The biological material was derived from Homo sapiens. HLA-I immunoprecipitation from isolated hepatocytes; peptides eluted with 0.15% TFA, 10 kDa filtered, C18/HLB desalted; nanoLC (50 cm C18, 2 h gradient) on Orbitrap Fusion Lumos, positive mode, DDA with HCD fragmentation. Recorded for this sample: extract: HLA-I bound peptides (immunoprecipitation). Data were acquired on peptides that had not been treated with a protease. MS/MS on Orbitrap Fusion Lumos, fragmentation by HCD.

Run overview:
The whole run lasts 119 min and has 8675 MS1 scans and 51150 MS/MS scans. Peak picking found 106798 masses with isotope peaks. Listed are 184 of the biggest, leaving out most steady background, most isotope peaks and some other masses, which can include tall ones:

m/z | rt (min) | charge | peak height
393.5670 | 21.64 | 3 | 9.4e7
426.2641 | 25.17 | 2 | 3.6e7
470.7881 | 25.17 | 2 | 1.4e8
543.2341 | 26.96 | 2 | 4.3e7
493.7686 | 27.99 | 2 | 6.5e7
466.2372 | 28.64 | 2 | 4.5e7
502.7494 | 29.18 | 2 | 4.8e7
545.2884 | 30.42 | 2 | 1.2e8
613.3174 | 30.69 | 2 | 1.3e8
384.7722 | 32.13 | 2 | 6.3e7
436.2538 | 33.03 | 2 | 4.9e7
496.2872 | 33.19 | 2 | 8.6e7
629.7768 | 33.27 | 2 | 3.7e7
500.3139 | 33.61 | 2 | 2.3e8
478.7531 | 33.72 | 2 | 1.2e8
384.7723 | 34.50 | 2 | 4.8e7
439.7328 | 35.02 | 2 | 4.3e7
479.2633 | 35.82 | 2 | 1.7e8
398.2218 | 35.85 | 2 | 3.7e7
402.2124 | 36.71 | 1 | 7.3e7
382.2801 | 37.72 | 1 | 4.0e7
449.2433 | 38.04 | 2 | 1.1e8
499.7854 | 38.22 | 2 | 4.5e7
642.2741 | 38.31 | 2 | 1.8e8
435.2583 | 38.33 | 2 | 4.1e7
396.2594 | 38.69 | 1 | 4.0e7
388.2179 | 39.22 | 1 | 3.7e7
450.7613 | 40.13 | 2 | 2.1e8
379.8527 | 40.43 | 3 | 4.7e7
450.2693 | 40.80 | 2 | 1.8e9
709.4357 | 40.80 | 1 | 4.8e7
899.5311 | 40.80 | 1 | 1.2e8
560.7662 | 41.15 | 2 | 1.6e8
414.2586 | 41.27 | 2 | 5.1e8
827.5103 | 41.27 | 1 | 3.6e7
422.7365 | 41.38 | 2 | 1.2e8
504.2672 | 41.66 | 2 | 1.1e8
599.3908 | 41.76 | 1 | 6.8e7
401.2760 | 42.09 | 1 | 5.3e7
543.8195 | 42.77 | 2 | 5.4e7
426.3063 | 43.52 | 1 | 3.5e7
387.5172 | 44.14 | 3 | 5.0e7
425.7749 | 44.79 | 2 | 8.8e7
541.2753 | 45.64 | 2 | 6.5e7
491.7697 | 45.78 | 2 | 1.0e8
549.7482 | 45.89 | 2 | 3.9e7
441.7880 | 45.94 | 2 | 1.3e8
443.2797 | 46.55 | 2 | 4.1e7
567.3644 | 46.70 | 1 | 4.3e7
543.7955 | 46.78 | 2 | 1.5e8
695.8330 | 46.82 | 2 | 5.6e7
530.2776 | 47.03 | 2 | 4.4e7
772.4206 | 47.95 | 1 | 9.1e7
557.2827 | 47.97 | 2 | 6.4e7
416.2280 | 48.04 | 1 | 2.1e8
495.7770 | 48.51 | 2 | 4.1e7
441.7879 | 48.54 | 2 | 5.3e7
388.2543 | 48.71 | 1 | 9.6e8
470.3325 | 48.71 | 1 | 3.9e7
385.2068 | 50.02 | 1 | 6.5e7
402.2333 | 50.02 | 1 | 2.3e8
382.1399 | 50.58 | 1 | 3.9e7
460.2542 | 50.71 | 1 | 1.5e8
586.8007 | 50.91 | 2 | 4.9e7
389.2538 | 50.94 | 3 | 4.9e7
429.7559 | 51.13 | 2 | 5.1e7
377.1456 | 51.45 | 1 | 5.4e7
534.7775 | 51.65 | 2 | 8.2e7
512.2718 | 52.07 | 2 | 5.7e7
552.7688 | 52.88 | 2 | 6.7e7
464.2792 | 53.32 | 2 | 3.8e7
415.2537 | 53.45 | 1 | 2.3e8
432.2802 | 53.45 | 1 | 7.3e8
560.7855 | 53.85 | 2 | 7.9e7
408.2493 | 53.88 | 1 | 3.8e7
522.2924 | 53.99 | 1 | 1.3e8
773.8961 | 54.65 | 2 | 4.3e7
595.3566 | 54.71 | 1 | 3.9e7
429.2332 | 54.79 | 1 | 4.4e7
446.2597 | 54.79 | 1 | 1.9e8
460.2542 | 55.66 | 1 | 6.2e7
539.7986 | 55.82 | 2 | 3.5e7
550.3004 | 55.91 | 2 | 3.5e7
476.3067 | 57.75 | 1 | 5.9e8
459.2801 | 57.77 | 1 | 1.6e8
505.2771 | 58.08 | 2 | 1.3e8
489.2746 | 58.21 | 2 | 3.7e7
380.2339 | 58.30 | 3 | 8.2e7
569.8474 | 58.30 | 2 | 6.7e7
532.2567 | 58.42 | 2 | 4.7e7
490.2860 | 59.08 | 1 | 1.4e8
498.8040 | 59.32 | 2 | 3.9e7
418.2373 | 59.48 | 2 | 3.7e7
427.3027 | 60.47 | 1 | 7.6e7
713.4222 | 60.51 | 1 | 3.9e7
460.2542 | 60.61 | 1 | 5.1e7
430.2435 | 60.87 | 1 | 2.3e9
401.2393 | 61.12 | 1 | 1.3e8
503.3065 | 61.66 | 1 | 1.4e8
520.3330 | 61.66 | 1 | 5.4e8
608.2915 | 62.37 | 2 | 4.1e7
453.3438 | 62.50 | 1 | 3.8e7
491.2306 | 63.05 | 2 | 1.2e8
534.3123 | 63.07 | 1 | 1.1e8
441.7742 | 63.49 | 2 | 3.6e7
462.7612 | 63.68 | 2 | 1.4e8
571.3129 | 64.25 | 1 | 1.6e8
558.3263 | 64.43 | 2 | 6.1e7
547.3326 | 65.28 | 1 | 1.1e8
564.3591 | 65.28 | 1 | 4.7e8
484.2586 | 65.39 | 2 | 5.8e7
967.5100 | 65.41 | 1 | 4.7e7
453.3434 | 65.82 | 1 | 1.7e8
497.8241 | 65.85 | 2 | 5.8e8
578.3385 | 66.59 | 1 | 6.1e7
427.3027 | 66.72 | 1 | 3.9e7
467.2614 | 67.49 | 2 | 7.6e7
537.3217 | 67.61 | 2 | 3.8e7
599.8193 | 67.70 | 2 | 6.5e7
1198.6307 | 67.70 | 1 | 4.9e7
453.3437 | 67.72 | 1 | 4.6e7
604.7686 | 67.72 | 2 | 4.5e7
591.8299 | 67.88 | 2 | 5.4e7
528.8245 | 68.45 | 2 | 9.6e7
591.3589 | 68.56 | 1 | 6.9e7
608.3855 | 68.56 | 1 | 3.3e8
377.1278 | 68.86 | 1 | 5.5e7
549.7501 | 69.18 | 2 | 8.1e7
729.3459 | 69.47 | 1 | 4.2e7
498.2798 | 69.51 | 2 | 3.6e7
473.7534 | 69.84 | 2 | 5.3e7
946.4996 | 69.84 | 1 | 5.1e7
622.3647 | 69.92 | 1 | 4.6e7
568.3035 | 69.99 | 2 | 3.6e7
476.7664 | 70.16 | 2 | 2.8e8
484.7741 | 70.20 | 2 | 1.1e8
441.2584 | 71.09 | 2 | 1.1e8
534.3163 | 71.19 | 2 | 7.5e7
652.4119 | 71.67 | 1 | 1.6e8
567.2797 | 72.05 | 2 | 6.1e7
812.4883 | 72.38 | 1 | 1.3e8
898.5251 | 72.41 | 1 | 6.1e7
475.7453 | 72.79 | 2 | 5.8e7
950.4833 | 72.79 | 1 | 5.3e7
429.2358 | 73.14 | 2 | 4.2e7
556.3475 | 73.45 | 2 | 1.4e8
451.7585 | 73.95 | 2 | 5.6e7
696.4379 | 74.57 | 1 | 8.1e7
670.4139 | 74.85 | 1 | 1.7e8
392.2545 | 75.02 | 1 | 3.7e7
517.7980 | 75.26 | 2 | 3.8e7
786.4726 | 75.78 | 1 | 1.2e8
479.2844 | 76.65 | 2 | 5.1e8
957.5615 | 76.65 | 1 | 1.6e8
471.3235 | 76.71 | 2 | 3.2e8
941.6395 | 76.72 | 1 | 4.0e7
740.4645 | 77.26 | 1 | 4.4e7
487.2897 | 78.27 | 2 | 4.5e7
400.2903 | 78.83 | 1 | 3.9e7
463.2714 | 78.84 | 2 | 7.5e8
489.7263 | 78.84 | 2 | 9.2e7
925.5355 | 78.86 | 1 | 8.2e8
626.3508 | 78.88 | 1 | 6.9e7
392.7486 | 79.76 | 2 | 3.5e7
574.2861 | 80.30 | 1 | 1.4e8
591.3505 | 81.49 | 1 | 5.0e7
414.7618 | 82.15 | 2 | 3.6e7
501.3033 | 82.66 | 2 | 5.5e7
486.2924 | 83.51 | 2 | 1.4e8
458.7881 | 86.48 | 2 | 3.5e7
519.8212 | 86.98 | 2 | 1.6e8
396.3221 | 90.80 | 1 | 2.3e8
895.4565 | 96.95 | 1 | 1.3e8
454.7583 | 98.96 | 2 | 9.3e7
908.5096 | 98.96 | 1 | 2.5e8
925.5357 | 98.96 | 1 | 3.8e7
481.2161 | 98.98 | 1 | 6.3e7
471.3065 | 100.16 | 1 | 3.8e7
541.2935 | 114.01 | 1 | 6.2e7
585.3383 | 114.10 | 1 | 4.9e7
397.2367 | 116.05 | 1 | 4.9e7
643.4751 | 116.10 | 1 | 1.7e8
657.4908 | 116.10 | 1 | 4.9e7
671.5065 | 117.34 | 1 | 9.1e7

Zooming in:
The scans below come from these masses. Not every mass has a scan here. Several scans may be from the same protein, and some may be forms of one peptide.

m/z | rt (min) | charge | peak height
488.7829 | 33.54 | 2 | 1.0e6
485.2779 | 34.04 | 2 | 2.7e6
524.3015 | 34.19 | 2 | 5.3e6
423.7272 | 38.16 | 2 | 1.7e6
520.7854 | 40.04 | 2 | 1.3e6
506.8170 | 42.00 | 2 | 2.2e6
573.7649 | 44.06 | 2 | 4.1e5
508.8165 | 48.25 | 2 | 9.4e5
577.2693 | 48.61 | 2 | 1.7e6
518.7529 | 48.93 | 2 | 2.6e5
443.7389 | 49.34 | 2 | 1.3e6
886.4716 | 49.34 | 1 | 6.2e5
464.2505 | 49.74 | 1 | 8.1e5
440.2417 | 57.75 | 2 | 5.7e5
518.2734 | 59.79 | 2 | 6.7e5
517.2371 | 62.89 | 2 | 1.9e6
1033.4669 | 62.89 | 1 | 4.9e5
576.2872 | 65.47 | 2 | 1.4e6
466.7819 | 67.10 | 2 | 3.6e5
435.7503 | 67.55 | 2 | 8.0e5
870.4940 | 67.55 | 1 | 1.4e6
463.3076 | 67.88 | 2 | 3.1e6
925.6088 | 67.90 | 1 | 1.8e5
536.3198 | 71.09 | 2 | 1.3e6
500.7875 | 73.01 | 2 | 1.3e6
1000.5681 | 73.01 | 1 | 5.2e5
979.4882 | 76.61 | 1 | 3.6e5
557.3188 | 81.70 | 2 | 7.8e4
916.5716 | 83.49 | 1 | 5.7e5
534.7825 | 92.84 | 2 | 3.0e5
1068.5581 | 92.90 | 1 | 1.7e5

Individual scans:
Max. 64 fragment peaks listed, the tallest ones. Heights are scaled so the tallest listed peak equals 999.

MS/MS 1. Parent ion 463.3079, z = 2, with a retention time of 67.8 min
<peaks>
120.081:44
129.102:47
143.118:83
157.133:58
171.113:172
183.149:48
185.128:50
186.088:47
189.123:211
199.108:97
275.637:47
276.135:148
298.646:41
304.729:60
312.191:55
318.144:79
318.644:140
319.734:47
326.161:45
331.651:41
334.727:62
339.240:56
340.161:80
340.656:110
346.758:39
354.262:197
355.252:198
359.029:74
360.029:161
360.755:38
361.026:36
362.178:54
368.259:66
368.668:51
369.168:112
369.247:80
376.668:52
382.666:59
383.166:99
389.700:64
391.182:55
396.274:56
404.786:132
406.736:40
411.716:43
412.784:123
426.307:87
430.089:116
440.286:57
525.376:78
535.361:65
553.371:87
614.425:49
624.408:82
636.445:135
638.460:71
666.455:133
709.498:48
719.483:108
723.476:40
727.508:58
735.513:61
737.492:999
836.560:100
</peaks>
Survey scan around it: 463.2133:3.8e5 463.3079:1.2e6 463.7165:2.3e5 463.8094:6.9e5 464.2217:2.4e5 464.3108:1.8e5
Identified fragments:
737.492  b7
189.123  y2
171.113  a2
636.445  internal PIKLLA
666.455  b6
412.784  y8^2+
719.483  b7-18
836.560  b8
199.108  b2
553.371  b5
426.307  internal KLLA
369.247  b7^2+
525.376  a5
638.460  a6
535.361  b5-18
727.508  y7
440.286  b4
339.240  internal PIK
312.191  b3
614.425  y6
709.498  a7
Best match: TPIKLLAVA (near certain)
Protein: Vinculin (VCL, P18206)

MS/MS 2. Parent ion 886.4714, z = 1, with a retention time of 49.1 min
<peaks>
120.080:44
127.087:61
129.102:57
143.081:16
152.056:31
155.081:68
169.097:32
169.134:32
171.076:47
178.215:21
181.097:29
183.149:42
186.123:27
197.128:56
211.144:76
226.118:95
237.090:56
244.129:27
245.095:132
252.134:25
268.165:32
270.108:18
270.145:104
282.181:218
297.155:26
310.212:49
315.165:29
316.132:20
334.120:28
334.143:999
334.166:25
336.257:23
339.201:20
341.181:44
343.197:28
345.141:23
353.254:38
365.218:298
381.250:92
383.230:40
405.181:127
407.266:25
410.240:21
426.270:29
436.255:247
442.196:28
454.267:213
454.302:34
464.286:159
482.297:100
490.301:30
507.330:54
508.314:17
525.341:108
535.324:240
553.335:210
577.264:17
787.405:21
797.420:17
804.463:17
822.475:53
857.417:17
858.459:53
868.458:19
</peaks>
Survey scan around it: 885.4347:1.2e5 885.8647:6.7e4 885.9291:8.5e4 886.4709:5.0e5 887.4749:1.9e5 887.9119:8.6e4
Identified fragments:
334.143  y3
535.324  b6-18
282.181  internal PLA
454.267  internal PLATA
553.335  b6
464.286  b5-18
245.095  internal PM(ox)
405.181  y4
525.341  a6
270.145  y3-64
482.297  b5
226.118  internal ATA-18
381.250  b4
211.144  internal PL
197.128  b2
237.090  y2
822.475  prec-64
310.212  b3
341.181  y4-64
183.149  internal PL-28
383.230  internal PLAT
353.254  a4
454.302  a5
169.097  internal AP
169.134  a2
244.129  internal ATA
787.405  y8
316.132  y3-18
868.458  prec-18
577.264  y6
797.420  b8
Best match: VPLATAPM(ox)A (near certain)
Protein: Coatomer subunit gamma-1 (COPG1, Q9Y678)

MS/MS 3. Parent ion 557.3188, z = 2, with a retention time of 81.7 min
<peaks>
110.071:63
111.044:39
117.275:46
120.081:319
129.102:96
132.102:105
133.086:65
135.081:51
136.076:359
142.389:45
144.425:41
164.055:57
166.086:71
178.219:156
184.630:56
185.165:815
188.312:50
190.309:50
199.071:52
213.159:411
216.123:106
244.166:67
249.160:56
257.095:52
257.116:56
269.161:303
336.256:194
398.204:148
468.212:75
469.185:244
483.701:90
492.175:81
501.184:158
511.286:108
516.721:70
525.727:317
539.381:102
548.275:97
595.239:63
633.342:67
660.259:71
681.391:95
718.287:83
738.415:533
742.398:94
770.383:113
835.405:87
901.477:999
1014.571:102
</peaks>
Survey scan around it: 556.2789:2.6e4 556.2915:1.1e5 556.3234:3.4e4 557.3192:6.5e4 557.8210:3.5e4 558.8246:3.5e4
Identified fragments:
901.477  y8
185.165  a2
738.415  y7
213.159  b2
136.076  Imm-Y
269.161  y2
398.204  y3
511.286  y4
132.102  y1
1014.571  y9
681.391  y6
110.071  Imm-H
Best match: VLYGGLLEHL (near certain)
Protein: Centrosomal AT-AC splicing factor (CENATAC, Q86UT8)

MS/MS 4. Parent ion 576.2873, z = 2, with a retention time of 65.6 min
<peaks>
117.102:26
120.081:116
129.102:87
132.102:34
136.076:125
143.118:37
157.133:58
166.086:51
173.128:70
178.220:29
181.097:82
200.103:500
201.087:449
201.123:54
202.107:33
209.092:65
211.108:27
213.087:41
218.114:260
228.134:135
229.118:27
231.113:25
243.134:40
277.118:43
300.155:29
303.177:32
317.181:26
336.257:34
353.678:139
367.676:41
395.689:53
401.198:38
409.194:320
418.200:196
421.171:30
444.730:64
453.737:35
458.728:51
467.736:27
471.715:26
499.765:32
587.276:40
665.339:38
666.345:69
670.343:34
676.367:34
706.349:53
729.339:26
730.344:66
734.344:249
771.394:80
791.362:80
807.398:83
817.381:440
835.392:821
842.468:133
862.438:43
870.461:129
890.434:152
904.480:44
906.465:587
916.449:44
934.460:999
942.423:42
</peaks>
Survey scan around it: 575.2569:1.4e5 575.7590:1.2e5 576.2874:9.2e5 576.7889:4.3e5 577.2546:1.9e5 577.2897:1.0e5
Identified fragments:
934.460  b7
835.392  b6
906.465  a7
200.103  y2-18
201.087  y2-17
817.381  b6-18
409.194  b6-18^2+
218.114  y2
734.344  b5
418.200  b6^2+
228.134  internal VQ
870.461  b7-64
120.081  Imm-F
807.398  a6
181.097  b2-64
771.394  b6-64
173.128  internal TV-28
201.123  internal TV
706.349  a5
458.728  b7-18^2+
916.449  b7-18
367.676  b5^2+
587.276  b4
401.198  b3
670.343  b5-64
300.155  y3-17
467.736  b7^2+
317.181  y3
Best match: M(ox)PRWFTVQA (near certain)
Protein: Tectonin beta-propeller repeat-containing protein 1 (TECPR1, Q7Z6L1)

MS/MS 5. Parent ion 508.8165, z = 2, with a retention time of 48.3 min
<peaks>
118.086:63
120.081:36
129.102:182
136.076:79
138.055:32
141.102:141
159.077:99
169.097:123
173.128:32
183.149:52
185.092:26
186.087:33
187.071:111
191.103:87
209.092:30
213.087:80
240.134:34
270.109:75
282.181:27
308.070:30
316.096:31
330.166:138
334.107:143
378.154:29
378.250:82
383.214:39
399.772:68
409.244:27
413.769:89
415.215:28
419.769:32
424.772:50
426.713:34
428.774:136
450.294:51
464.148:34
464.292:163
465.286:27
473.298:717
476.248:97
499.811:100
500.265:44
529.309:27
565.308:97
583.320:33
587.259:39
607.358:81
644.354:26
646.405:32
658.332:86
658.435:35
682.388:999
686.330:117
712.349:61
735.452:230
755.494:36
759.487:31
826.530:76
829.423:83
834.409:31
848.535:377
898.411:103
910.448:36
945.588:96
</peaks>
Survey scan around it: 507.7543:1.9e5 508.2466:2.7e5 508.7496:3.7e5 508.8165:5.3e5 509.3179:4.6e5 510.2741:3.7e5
Identified fragments:
473.298  y8^2+
848.535  y7
735.452  y6
464.292  b8^2+
141.102  a2
169.097  b2
499.811  prec-18^2+
945.588  y8
413.769  b7^2+
191.103  y2
607.358  y5
826.530  b7
424.772  y7^2+
120.081  Imm-F
755.494  internal PLKRFL
282.181  b3
Best match: APLKRFLTA (near certain)
Protein: Guanine nucleotide exchange factor VAV3 (VAV3, Q9UKW4)
Likely interfering peptide: DAM(ox)PRVPDV (2+, m/z 508.25): y1 118.086, b2 187.071, y3 330.166, b3 334.107, b5 587.259, y6 682.388, b6 686.330, y7 829.423, b8 898.411

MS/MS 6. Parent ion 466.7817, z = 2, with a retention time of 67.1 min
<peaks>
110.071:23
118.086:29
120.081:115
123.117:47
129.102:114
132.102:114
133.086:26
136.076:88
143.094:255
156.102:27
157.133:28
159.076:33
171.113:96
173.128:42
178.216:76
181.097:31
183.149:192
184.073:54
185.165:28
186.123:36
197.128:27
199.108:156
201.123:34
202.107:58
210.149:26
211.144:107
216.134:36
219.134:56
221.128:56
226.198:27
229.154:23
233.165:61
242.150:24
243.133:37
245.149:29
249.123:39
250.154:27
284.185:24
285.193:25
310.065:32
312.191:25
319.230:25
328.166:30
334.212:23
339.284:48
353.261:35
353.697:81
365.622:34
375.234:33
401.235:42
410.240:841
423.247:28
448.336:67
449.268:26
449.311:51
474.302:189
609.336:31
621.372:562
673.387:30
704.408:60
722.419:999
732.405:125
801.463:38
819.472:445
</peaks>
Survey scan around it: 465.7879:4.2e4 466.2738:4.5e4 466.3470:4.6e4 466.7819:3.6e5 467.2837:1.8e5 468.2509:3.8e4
Identified fragments:
722.419  y6
410.240  y7^2+
621.372  y5
819.472  y7
183.149  a2
474.302  y4
199.108  internal PT
120.081  Imm-F
132.102  y1
211.144  b2
171.113  internal PT-28
704.408  y6-18
221.128  internal TF-28
219.134  y2
401.235  b7^2+
249.123  internal TF
801.463  b7
201.123  y2-18
375.234  y3
181.097  internal PT-18
312.191  b3
Best match: LPTFVRSI (near certain)
Protein: Hexokinase-1 (HK1, P19367)

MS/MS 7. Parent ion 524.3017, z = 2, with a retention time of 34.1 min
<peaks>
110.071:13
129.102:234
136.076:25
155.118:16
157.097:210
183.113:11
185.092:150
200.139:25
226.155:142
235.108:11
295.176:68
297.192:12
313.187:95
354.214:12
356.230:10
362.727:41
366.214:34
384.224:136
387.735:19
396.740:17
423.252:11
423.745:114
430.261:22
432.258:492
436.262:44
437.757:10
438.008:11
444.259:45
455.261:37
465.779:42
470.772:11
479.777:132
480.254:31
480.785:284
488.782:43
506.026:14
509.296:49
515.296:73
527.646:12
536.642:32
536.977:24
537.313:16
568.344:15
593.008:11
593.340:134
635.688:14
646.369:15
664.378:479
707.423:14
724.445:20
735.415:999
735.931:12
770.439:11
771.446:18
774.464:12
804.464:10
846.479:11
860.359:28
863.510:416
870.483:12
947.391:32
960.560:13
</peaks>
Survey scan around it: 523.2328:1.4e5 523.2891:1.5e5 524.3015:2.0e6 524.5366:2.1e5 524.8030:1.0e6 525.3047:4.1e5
Identified fragments:
735.415  y7
432.258  y8^2+
664.378  y6
863.510  y8
480.785  y9^2+
157.097  a2
185.092  b2
226.155  internal PK
384.224  b4
593.340  y5
479.777  b9^2+
423.745  y8-17^2+
313.187  b3
515.296  prec-18^2+
295.176  b3-18
444.259  b8^2+
362.727  b7^2+
455.261  b5
366.214  b4-18
480.254  y4
136.076  Imm-Y
200.139  internal KA
724.445  b7
568.344  b6
707.423  b7-17
960.560  y9
297.192  internal PKA
354.214  b7-17^2+
870.483  b8-17
235.108  internal YA
470.772  b9-18^2+
846.479  y8-17
356.230  a4
Best match: SPKAALRYAA (near certain)
Protein: Coatomer subunit gamma-1 (COPG1, Q9Y678)

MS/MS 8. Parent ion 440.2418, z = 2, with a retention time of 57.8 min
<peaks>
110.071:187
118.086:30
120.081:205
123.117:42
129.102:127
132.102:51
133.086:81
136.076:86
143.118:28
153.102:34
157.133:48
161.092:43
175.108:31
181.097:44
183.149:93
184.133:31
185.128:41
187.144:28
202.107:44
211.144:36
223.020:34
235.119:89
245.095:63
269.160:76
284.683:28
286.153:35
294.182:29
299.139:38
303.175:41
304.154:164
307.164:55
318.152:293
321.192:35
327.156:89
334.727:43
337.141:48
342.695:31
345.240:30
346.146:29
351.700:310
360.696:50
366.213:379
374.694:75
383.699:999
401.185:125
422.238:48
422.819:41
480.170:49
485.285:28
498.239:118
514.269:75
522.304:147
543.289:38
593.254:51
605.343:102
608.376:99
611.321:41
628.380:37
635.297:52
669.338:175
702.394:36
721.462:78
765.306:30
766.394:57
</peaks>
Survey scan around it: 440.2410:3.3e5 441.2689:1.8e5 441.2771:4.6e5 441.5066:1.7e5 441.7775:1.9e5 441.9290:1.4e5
Identified fragments:
383.699  y7^2+
366.213  y3
351.700  y7-64^2+
110.071  Imm-H
669.338  y6
522.304  y5
401.185  internal PM(ox)GV
498.239  internal PM(ox)GVP
605.343  y6-64
183.149  a2
235.119  internal PH
269.160  y2
514.269  b5
374.694  b7^2+
245.095  internal PM(ox)
766.394  y7
635.297  internal PM(ox)GVPH
132.102  y1
611.321  b6
702.394  y7-64
211.144  b2
294.182  b3-64
Best match: LPM(ox)GVPHI (near certain)
Protein: Cytochrome P450 2B6 (CYP2B6, P20813)

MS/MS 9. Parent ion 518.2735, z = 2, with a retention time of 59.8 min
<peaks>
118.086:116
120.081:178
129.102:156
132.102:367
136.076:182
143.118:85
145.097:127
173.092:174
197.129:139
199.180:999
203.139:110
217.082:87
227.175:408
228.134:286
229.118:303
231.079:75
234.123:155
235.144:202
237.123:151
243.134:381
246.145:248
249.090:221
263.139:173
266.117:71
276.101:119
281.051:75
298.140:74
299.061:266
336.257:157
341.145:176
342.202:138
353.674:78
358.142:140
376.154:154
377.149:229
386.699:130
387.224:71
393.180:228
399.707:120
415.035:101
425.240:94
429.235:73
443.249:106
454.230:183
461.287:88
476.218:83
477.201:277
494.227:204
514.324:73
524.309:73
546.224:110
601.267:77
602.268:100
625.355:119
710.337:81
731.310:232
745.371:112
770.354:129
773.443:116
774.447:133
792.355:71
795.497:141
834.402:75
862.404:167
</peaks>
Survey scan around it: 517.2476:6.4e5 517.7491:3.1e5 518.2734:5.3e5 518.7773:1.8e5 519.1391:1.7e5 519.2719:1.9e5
Identified fragments:
199.180  a2
227.175  b2
229.118  y2-17
228.134  y2-18
477.201  y4-17
246.145  y2
377.149  internal TM(ox)Q
393.180  y3
494.227  y4
376.154  y3-17
342.202  b3
625.355  b6-18
118.086  y1
745.371  y7-64
443.249  b4
425.240  b4-18
476.218  y4-18
524.309  b5-18
429.235  internal LDTV
Best match: LLDTVTM(ox)QV (near certain)
Protein: Coatomer subunit gamma-1 (COPG1, Q9Y678)

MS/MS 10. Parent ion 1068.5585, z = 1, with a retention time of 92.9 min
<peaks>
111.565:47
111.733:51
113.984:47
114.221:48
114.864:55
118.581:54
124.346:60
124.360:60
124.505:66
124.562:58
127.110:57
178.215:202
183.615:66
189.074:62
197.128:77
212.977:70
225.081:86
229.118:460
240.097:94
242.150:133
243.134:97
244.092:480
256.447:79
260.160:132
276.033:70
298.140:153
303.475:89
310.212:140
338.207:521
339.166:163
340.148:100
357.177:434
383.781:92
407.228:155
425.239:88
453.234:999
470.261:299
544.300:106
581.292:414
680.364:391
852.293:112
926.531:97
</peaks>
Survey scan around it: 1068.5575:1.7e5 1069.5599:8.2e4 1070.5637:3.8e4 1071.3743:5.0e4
Identified fragments:
453.234  b4
338.207  b3
244.092  internal DQ
229.118  internal LD
357.177  internal LDQ
581.292  b5
680.364  b6
470.261  y4-18
310.212  a3
242.150  y2-18
260.160  y2
425.239  a4
197.128  a2
Best match: (pyro)-QLLDQVEQI (near certain)
Protein: Transmembrane emp24 domain-containing protein 4 (TMED4, Q7Z7H5)

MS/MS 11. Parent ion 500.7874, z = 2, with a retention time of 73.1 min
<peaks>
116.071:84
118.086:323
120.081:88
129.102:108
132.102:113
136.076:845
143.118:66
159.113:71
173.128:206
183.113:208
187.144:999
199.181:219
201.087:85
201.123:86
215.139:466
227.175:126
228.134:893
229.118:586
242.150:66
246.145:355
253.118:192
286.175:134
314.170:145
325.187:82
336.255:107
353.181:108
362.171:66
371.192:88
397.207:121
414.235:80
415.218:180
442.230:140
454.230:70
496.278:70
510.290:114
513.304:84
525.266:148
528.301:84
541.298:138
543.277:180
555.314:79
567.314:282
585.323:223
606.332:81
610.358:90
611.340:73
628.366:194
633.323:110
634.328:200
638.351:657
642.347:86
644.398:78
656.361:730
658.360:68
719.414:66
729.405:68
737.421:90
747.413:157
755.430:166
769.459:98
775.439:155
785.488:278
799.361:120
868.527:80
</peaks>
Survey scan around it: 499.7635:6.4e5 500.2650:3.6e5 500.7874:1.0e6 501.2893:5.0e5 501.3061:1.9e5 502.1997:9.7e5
Identified fragments:
187.144  a2
228.134  y2-18
656.361  b7
638.351  b7-18
229.118  y2-17
215.139  b2
246.145  y2
118.086  y1
567.314  b6-18
585.323  b6
628.366  a7
415.218  b4
755.430  b8
314.170  internal LAE
286.175  b3
397.207  b4-18
510.290  b5-18
737.421  b8-18
371.192  internal AELG
201.087  internal AE
528.301  b5
242.150  internal LGA
Best match: TLAELGAVQV (near certain)
Protein: Alanine aminotransferase 1 (GPT, P24298)

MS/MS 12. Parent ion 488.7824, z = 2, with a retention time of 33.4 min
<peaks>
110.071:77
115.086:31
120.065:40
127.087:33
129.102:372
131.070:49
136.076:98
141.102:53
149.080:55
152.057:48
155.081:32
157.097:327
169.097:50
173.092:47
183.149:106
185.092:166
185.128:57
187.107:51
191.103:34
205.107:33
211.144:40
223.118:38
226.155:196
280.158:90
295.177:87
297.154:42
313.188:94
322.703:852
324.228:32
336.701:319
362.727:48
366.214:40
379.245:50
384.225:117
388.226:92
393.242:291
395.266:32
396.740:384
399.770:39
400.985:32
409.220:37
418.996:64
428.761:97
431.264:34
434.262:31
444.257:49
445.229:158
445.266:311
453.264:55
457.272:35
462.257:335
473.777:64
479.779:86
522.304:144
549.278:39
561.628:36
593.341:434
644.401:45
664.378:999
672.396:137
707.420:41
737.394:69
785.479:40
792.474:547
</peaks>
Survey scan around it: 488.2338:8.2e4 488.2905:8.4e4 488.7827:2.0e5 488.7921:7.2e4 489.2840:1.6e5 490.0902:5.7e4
Against scan 7, this peptide measures about 71.04 Da lighter. Recurring here: scan 7's b2, b3, b4, b7^2+ and b8^2+. Shifted by that mass: that scan's y4 to 409.220 (y3 here), y5 to 522.304 (y4 here), y6 to 593.341 (y5 here), y7 to 664.378 (y6 here), y8 to 792.474 (y7 here).
Identified fragments:
664.378  y6
792.474  y7
593.341  y5
396.740  y7^2+
157.097  a2
445.266  y8^2+
226.155  internal PK
185.092  b2
522.304  y4
384.225  b4
136.076  Imm-Y
313.188  b3
388.226  y7-17^2+
295.177  b3-18
479.779  prec-18^2+
185.128  internal AL
444.257  b8^2+
362.727  b7^2+
707.420  b7-17
366.214  b4-18
409.220  y3
Best match: SPKAALRYA (near certain)
Protein: Coatomer subunit gamma-1 (COPG1, Q9Y678)

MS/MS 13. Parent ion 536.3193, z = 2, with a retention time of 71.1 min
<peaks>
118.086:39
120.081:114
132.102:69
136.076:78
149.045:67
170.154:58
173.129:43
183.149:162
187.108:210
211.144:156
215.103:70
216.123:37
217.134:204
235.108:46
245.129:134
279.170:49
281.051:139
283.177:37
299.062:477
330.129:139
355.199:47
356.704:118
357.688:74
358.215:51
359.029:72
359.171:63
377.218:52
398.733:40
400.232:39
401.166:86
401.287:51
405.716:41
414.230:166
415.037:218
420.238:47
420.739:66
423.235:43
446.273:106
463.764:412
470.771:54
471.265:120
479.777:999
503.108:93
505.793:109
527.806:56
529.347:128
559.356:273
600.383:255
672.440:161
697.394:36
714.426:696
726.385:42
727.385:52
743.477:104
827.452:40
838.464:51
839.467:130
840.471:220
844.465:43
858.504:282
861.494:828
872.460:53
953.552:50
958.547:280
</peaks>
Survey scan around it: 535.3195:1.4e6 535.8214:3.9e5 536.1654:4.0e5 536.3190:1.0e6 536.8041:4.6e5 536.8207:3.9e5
Identified fragments:
479.777  y8^2+
861.494  y7
714.426  y6
958.547  y8
600.383  y5
217.134  internal PF-28
414.230  b7^2+
183.149  a2
211.144  b2
245.129  internal PF
529.347  y4
471.265  y8-17^2+
120.081  Imm-F
132.102  y1
359.171  internal PFN
527.806  prec-17^2+
470.771  b8^2+
401.287  y3
358.215  b3
844.465  y7-17
405.716  b7-17^2+
827.452  b7
697.394  y6-17
Best match: LPFNAQRII (near certain)
Protein: Transcription regulator protein BACH1 (BACH1, O14867)

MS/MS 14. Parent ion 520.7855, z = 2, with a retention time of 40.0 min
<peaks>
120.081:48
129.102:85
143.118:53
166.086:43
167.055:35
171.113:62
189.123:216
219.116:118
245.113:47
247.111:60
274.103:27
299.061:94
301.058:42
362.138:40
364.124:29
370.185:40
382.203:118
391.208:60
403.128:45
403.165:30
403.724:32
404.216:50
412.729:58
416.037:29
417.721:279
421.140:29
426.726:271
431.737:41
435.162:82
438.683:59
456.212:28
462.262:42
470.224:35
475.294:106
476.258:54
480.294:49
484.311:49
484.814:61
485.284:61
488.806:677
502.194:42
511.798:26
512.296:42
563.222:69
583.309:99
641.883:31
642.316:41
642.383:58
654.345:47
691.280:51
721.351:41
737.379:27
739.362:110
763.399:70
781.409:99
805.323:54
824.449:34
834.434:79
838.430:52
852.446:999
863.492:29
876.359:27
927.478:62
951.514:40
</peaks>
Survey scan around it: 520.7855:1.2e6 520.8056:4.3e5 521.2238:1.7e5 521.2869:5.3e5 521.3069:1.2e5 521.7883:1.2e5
Identified fragments:
852.446  b8
417.721  b8-18^2+
426.726  b8^2+
189.123  y2
382.203  b7-18^2+
583.309  b5
781.409  b7
834.434  b8-18
763.399  b7-18
171.113  y2-18
927.478  y9
391.208  b7^2+
476.258  b9^2+
951.514  b9
470.224  internal PKED
824.449  a8
Best match: LPKEDPTAVA (near certain)
Protein: Coatomer subunit gamma-1 (COPG1, Q9Y678)

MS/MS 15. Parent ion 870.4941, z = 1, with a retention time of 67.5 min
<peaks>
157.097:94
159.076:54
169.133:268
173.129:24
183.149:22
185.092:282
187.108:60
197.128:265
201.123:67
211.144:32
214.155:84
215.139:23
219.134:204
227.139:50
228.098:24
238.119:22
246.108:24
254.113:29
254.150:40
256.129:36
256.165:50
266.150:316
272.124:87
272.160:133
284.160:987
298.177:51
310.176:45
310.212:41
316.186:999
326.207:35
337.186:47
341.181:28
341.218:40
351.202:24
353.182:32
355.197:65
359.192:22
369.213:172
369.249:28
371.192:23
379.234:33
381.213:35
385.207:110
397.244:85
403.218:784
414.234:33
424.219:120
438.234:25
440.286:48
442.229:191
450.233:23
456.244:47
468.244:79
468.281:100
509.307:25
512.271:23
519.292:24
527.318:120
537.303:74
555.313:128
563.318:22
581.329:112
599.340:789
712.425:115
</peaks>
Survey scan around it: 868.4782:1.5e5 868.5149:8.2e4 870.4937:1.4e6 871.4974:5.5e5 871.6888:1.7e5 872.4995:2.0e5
Identified fragments:
316.186  y3
284.160  internal PVS
599.340  y6
403.218  y4
266.150  internal PVS-18
185.092  internal SP
169.133  internal PV-28
197.128  internal PV
219.134  y2
369.213  b4
272.160  b3
555.313  b6
527.318  a6
712.425  y7
581.329  y6-18
385.207  y4-18
468.281  b5
157.097  internal SP-28
272.124  internal SPS
397.244  internal LPVS
468.244  internal PVSPS
537.303  b6-18
201.123  y2-18
187.108  internal VS
159.076  b2
298.177  y3-18
440.286  a5
310.212  internal LPV
341.218  a4
381.213  internal PVSP
211.144  internal LP
254.113  internal SPS-18
351.202  b4-18
371.192  internal VSPS
183.149  internal LP-28
Best match: SALPVSPSI (near certain)
Protein: Band 4.1-like protein 5 (EPB41L5, Q9HCM4)

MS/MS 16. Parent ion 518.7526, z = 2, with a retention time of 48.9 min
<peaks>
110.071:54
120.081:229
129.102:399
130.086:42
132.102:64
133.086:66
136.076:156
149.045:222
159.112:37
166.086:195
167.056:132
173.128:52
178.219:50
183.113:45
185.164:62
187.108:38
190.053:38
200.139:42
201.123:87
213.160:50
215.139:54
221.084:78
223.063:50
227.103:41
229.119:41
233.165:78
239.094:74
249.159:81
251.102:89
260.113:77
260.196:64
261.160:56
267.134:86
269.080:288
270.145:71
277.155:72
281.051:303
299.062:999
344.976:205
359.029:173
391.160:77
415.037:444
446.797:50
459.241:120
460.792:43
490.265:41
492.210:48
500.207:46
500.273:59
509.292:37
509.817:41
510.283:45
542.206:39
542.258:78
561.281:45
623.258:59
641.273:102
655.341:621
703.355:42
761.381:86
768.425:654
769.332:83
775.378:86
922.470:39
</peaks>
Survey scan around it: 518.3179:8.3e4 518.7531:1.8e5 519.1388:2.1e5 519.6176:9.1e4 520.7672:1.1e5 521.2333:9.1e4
Identified fragments: none
Best match: no peptide assigned

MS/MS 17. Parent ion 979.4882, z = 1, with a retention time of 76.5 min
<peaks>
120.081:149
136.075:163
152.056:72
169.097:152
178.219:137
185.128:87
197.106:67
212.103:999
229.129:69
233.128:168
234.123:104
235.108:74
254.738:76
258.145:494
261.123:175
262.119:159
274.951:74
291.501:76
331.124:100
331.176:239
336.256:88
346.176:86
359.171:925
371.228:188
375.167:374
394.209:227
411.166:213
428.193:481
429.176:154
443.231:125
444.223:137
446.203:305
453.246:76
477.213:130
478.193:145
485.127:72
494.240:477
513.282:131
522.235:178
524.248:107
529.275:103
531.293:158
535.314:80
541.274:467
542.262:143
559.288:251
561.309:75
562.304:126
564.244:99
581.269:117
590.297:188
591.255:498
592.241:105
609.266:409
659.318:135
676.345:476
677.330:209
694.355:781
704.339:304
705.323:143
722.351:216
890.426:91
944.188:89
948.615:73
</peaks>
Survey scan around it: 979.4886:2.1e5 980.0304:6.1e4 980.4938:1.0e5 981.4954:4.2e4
Identified fragments:
359.171  internal PNF
694.355  a6
591.255  b5-18
258.145  y3
494.240  a4
609.266  b5
375.167  b3
446.203  internal PNFS
704.339  b6-18
559.288  internal PNFSL
722.351  b6
371.228  y4
522.235  b4
261.123  b2
233.128  a2
136.075  Imm-Y
120.081  Imm-F
705.323  b6-17
581.269  a5
592.241  b5-17
Best match: YPNFSLPAA (near certain)
Protein: Nuclear pore complex protein Nup153 (NUP153, P49790)

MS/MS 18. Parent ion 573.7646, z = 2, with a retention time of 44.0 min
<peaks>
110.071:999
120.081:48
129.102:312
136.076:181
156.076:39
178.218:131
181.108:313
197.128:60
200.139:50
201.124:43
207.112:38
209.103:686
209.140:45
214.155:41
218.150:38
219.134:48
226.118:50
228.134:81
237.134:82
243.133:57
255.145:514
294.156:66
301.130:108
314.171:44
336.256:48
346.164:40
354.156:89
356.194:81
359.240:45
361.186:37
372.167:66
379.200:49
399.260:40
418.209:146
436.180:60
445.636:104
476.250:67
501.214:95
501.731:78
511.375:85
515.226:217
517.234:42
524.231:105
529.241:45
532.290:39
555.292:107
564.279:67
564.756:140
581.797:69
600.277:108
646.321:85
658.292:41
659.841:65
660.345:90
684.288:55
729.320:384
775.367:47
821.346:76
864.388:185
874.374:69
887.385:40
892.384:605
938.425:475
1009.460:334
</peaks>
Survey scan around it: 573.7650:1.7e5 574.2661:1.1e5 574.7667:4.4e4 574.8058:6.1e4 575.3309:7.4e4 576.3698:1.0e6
Identified fragments:
110.071  Imm-H
209.103  b2
892.384  b7
255.145  y2
938.425  y7
729.320  b6
1009.460  y8
181.108  a2
515.226  b8^2+
864.388  a7
136.076  Imm-Y
418.209  y3
564.756  prec-18^2+
301.130  internal YH
600.277  b5
501.214  b4
354.156  b3-18
646.321  y5
237.134  y2-18
874.374  b7-18
372.167  b3
775.367  y6
529.241  y4-18
Best match: HAYEVEYHV (near certain)
Protein: TBC1 domain family member 4 (TBC1D4, O60343)

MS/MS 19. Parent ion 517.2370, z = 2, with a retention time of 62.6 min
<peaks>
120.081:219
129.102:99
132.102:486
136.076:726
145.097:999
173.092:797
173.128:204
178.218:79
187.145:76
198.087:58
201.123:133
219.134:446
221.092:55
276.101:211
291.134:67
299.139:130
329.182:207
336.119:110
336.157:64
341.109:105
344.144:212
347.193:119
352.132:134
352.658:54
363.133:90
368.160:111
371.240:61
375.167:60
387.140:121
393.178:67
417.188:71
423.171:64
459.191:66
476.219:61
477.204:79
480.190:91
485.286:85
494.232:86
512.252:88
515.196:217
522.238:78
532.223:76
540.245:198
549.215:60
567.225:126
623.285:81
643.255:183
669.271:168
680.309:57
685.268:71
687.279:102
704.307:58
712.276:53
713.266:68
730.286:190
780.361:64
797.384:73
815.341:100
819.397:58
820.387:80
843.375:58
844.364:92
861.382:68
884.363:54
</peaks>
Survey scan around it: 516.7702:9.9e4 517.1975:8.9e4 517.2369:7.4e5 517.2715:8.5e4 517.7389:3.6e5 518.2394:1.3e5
Identified fragments:
145.097  a2
173.092  b2
136.076  Imm-Y
132.102  y1
219.134  y2
120.081  Imm-F
515.196  internal YGFM(ox)
276.101  internal M(ox)Q
329.182  y3-18
540.245  b5
669.271  b6-18
352.132  internal GFM(ox)
201.123  y2-18
347.193  y3
368.160  internal YGF
687.279  b6
815.341  b7
844.364  y7-17
480.190  internal GFM(ox)Q
363.133  internal M(ox)QS
512.252  a5
494.232  y4
623.285  y5-18
477.204  y4-17
522.238  b5-18
797.384  y7-64
861.382  y7
393.178  b4
336.157  b3
423.171  internal FM(ox)Q
476.219  y4-18
375.167  b4-18
843.375  y7-18
680.309  y6-18
221.092  internal YG
884.363  b8-18
Best match: TAYGFM(ox)QSI (near certain)
Protein: Lysosomal dipeptide transporter MFSD1 (MFSD1, Q9H3U5)

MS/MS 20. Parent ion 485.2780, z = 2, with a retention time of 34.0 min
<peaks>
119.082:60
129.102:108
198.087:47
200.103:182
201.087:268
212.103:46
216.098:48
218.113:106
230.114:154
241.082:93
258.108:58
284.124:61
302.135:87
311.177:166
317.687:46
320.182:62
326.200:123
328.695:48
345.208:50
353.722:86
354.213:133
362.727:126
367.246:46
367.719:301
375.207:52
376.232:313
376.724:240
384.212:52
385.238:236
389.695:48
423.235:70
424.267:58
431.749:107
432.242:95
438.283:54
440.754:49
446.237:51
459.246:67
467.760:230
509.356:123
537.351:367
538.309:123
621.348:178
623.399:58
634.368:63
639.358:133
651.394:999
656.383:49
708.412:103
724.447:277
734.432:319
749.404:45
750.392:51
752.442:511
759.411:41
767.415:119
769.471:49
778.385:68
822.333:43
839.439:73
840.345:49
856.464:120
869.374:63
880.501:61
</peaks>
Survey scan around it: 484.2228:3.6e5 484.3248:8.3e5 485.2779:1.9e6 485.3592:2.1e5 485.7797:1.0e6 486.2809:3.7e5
Identified fragments:
651.394  b6
752.442  b7
537.351  b5
734.432  b7-18
367.719  b7-18^2+
724.447  a7
201.087  y2-17
376.724  b7^2+
200.103  y2-18
230.114  internal TQ
639.358  internal PRAVNT
509.356  a5
538.309  internal PRAVN
326.200  b6^2+
856.464  y8
431.749  b8-18^2+
218.113  y2
432.242  b8-17^2+
302.135  y3-17
839.439  y8-17
634.368  b6-17
880.501  b8
424.267  internal PRAV
623.399  a6
438.283  b4
440.754  b8^2+
216.098  internal NT
198.087  internal NT-18
317.687  b6-17^2+
212.103  internal TQ-18
367.246  b3
759.411  y7
Best match: LPRAVNTQA (near certain)
Protein: Sorting nexin-2 (SNX2, O60749)

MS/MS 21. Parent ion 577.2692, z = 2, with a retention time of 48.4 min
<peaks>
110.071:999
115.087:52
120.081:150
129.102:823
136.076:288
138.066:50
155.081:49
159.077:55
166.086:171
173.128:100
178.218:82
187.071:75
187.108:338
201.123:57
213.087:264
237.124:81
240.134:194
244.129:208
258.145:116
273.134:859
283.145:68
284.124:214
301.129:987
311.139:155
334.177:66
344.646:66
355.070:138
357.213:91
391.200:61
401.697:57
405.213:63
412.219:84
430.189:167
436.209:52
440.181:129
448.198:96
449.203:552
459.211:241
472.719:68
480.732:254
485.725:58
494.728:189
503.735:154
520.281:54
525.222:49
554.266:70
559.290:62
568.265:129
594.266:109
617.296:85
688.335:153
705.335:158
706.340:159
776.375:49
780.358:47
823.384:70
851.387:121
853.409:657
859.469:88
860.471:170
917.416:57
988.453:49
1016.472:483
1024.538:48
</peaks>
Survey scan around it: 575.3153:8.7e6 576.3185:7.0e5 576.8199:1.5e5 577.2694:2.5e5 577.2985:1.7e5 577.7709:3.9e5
Identified fragments:
110.071  Imm-H
301.129  b2
273.134  a2
853.409  y7
449.203  y4
1016.472  y8
136.076  Imm-Y
213.087  internal PD
459.211  b7^2+
284.124  internal PDA
240.134  internal EK-18
494.728  b8^2+
166.086  y1
430.189  b3-18
706.340  y6
705.335  b5
311.139  internal YF
688.335  y6-18
120.081  Imm-F
440.181  internal YFE
568.265  prec-18^2+
258.145  internal EK
448.198  b3
412.219  internal KPDA
237.124  y2
187.071  internal DA
283.145  internal YF-28
405.213  internal FEK
559.290  y5-18
485.725  b8-18^2+
917.416  b7
401.697  b6^2+
159.077  internal DA-28
988.453  b8
Best match: HYFEKPDAF (near certain)
Protein: Cytochrome P450 2B6 (CYP2B6, P20813)

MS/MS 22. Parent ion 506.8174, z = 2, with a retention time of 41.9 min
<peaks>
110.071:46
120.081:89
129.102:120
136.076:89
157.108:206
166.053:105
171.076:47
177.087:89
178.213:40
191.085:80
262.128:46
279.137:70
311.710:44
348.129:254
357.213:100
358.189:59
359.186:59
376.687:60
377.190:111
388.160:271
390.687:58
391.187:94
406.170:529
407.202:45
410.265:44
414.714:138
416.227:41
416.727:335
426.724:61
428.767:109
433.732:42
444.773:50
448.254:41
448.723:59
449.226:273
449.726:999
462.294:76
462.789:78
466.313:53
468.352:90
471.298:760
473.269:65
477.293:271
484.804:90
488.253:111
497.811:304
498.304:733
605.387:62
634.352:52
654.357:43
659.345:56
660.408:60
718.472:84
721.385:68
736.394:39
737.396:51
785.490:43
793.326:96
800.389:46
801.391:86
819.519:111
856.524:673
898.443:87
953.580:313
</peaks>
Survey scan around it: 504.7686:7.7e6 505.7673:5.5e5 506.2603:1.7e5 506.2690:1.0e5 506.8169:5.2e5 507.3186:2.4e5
Identified fragments:
498.304  prec-17^2+
856.524  y8
497.811  prec-18^2+
819.519  b7-17
428.767  y8^2+
177.087  y2
718.472  b6-17
462.294  b8^2+
605.387  b5-17
660.408  y6
466.313  b4
410.265  b7-17^2+
311.710  b5^2+
Best match: RPVLRLTSA (near certain)
Protein: Rho guanine nucleotide exchange factor 1 (ARHGEF1, Q92888)

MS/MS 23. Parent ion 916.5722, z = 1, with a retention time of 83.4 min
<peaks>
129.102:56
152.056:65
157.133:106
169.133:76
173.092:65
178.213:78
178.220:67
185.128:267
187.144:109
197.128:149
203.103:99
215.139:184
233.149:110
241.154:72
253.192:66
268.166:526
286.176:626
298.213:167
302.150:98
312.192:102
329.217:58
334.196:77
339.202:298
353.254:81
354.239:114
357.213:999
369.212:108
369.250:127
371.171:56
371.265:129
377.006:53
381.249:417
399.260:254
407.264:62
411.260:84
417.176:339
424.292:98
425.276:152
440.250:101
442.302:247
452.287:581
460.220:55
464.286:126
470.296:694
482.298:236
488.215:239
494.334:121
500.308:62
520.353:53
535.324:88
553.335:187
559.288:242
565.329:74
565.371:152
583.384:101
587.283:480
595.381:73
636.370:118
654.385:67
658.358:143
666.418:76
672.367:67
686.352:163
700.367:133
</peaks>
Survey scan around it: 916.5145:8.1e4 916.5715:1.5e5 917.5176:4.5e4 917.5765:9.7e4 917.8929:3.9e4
Identified fragments:
357.213  internal ATLA
470.296  b5
286.176  b3
452.287  b5-18
381.249  b4-18
185.128  b2
399.260  b4
442.302  a5
215.139  y2-18
298.213  internal LAI
565.371  b6-18
371.265  a4
233.149  y2
157.133  a2
583.384  b6
334.196  y3
666.418  b7-18
500.308  y5-18
Best match: IATLAITTL (very likely)
Protein: Coatomer subunit gamma-1 (COPG1, Q9Y678) (or a close relative)

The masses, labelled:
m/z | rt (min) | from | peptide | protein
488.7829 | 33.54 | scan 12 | SPKAALRYA | COPG1
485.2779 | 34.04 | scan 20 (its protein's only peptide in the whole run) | LPRAVNTQA | SNX2 (rests on one peptide)
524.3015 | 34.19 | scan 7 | SPKAALRYAA | COPG1
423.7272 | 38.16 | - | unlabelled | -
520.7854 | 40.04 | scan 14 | LPKEDPTAVA | COPG1
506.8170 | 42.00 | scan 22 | RPVLRLTSA | ARHGEF1
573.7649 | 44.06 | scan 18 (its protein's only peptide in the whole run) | HAYEVEYHV | TBC1D4 (rests on one peptide)
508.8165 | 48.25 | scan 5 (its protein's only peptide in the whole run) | APLKRFLTA | VAV3 (rests on one peptide)
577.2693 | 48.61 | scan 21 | HYFEKPDAF | CYP2B6
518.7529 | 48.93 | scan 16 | unlabelled | -
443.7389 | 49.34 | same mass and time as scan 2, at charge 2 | VPLATAPM(ox)A | COPG1
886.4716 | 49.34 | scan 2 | VPLATAPM(ox)A | COPG1
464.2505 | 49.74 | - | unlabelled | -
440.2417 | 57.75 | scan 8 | LPM(ox)GVPHI | CYP2B6
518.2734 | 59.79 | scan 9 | LLDTVTM(ox)QV | COPG1
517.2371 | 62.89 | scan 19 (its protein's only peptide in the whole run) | TAYGFM(ox)QSI | MFSD1 (rests on one peptide)
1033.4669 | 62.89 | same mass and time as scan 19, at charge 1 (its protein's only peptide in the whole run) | TAYGFM(ox)QSI | MFSD1 (rests on one peptide)
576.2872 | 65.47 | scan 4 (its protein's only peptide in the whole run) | M(ox)PRWFTVQA | TECPR1 (rests on one peptide)
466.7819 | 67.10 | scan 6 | LPTFVRSI | HK1
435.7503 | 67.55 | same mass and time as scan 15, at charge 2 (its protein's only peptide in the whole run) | SALPVSPSI | EPB41L5 (rests on one peptide)
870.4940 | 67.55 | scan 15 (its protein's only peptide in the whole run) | SALPVSPSI | EPB41L5 (rests on one peptide)
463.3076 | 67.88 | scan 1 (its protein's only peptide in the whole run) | TPIKLLAVA | VCL (rests on one peptide)
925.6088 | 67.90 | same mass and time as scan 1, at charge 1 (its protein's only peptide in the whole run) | TPIKLLAVA | VCL (rests on one peptide)
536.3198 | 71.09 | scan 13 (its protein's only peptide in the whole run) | LPFNAQRII | BACH1 (rests on one peptide)
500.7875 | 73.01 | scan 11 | TLAELGAVQV | GPT
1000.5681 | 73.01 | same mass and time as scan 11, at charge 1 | TLAELGAVQV | GPT
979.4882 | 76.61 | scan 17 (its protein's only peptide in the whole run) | YPNFSLPAA | NUP153 (rests on one peptide)
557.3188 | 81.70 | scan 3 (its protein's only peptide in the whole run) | VLYGGLLEHL | CENATAC (rests on one peptide)
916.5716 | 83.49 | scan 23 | IATLAITTL | COPG1 (or a close relative)
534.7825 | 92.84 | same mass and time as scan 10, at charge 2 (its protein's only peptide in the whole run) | (pyro)-QLLDQVEQI | TMED4 (rests on one peptide)
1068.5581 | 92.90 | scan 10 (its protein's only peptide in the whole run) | (pyro)-QLLDQVEQI | TMED4 (rests on one peptide)

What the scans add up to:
- Scans 2, 7, 9, 12, 14 and 23: 6 peptides of Coatomer subunit gamma-1 (COPG1, Q9Y678). These scans cover residues 298-307, 340-348, 579-587, 712-721 and 848-856 of its 874 residues. 1 of the peptides could also come from a close relative.
- Scans 8 and 21: 2 peptides of Cytochrome P450 2B6 (CYP2B6, P20813). These scans cover residues 363-370 and 400-408 of its 491 residues.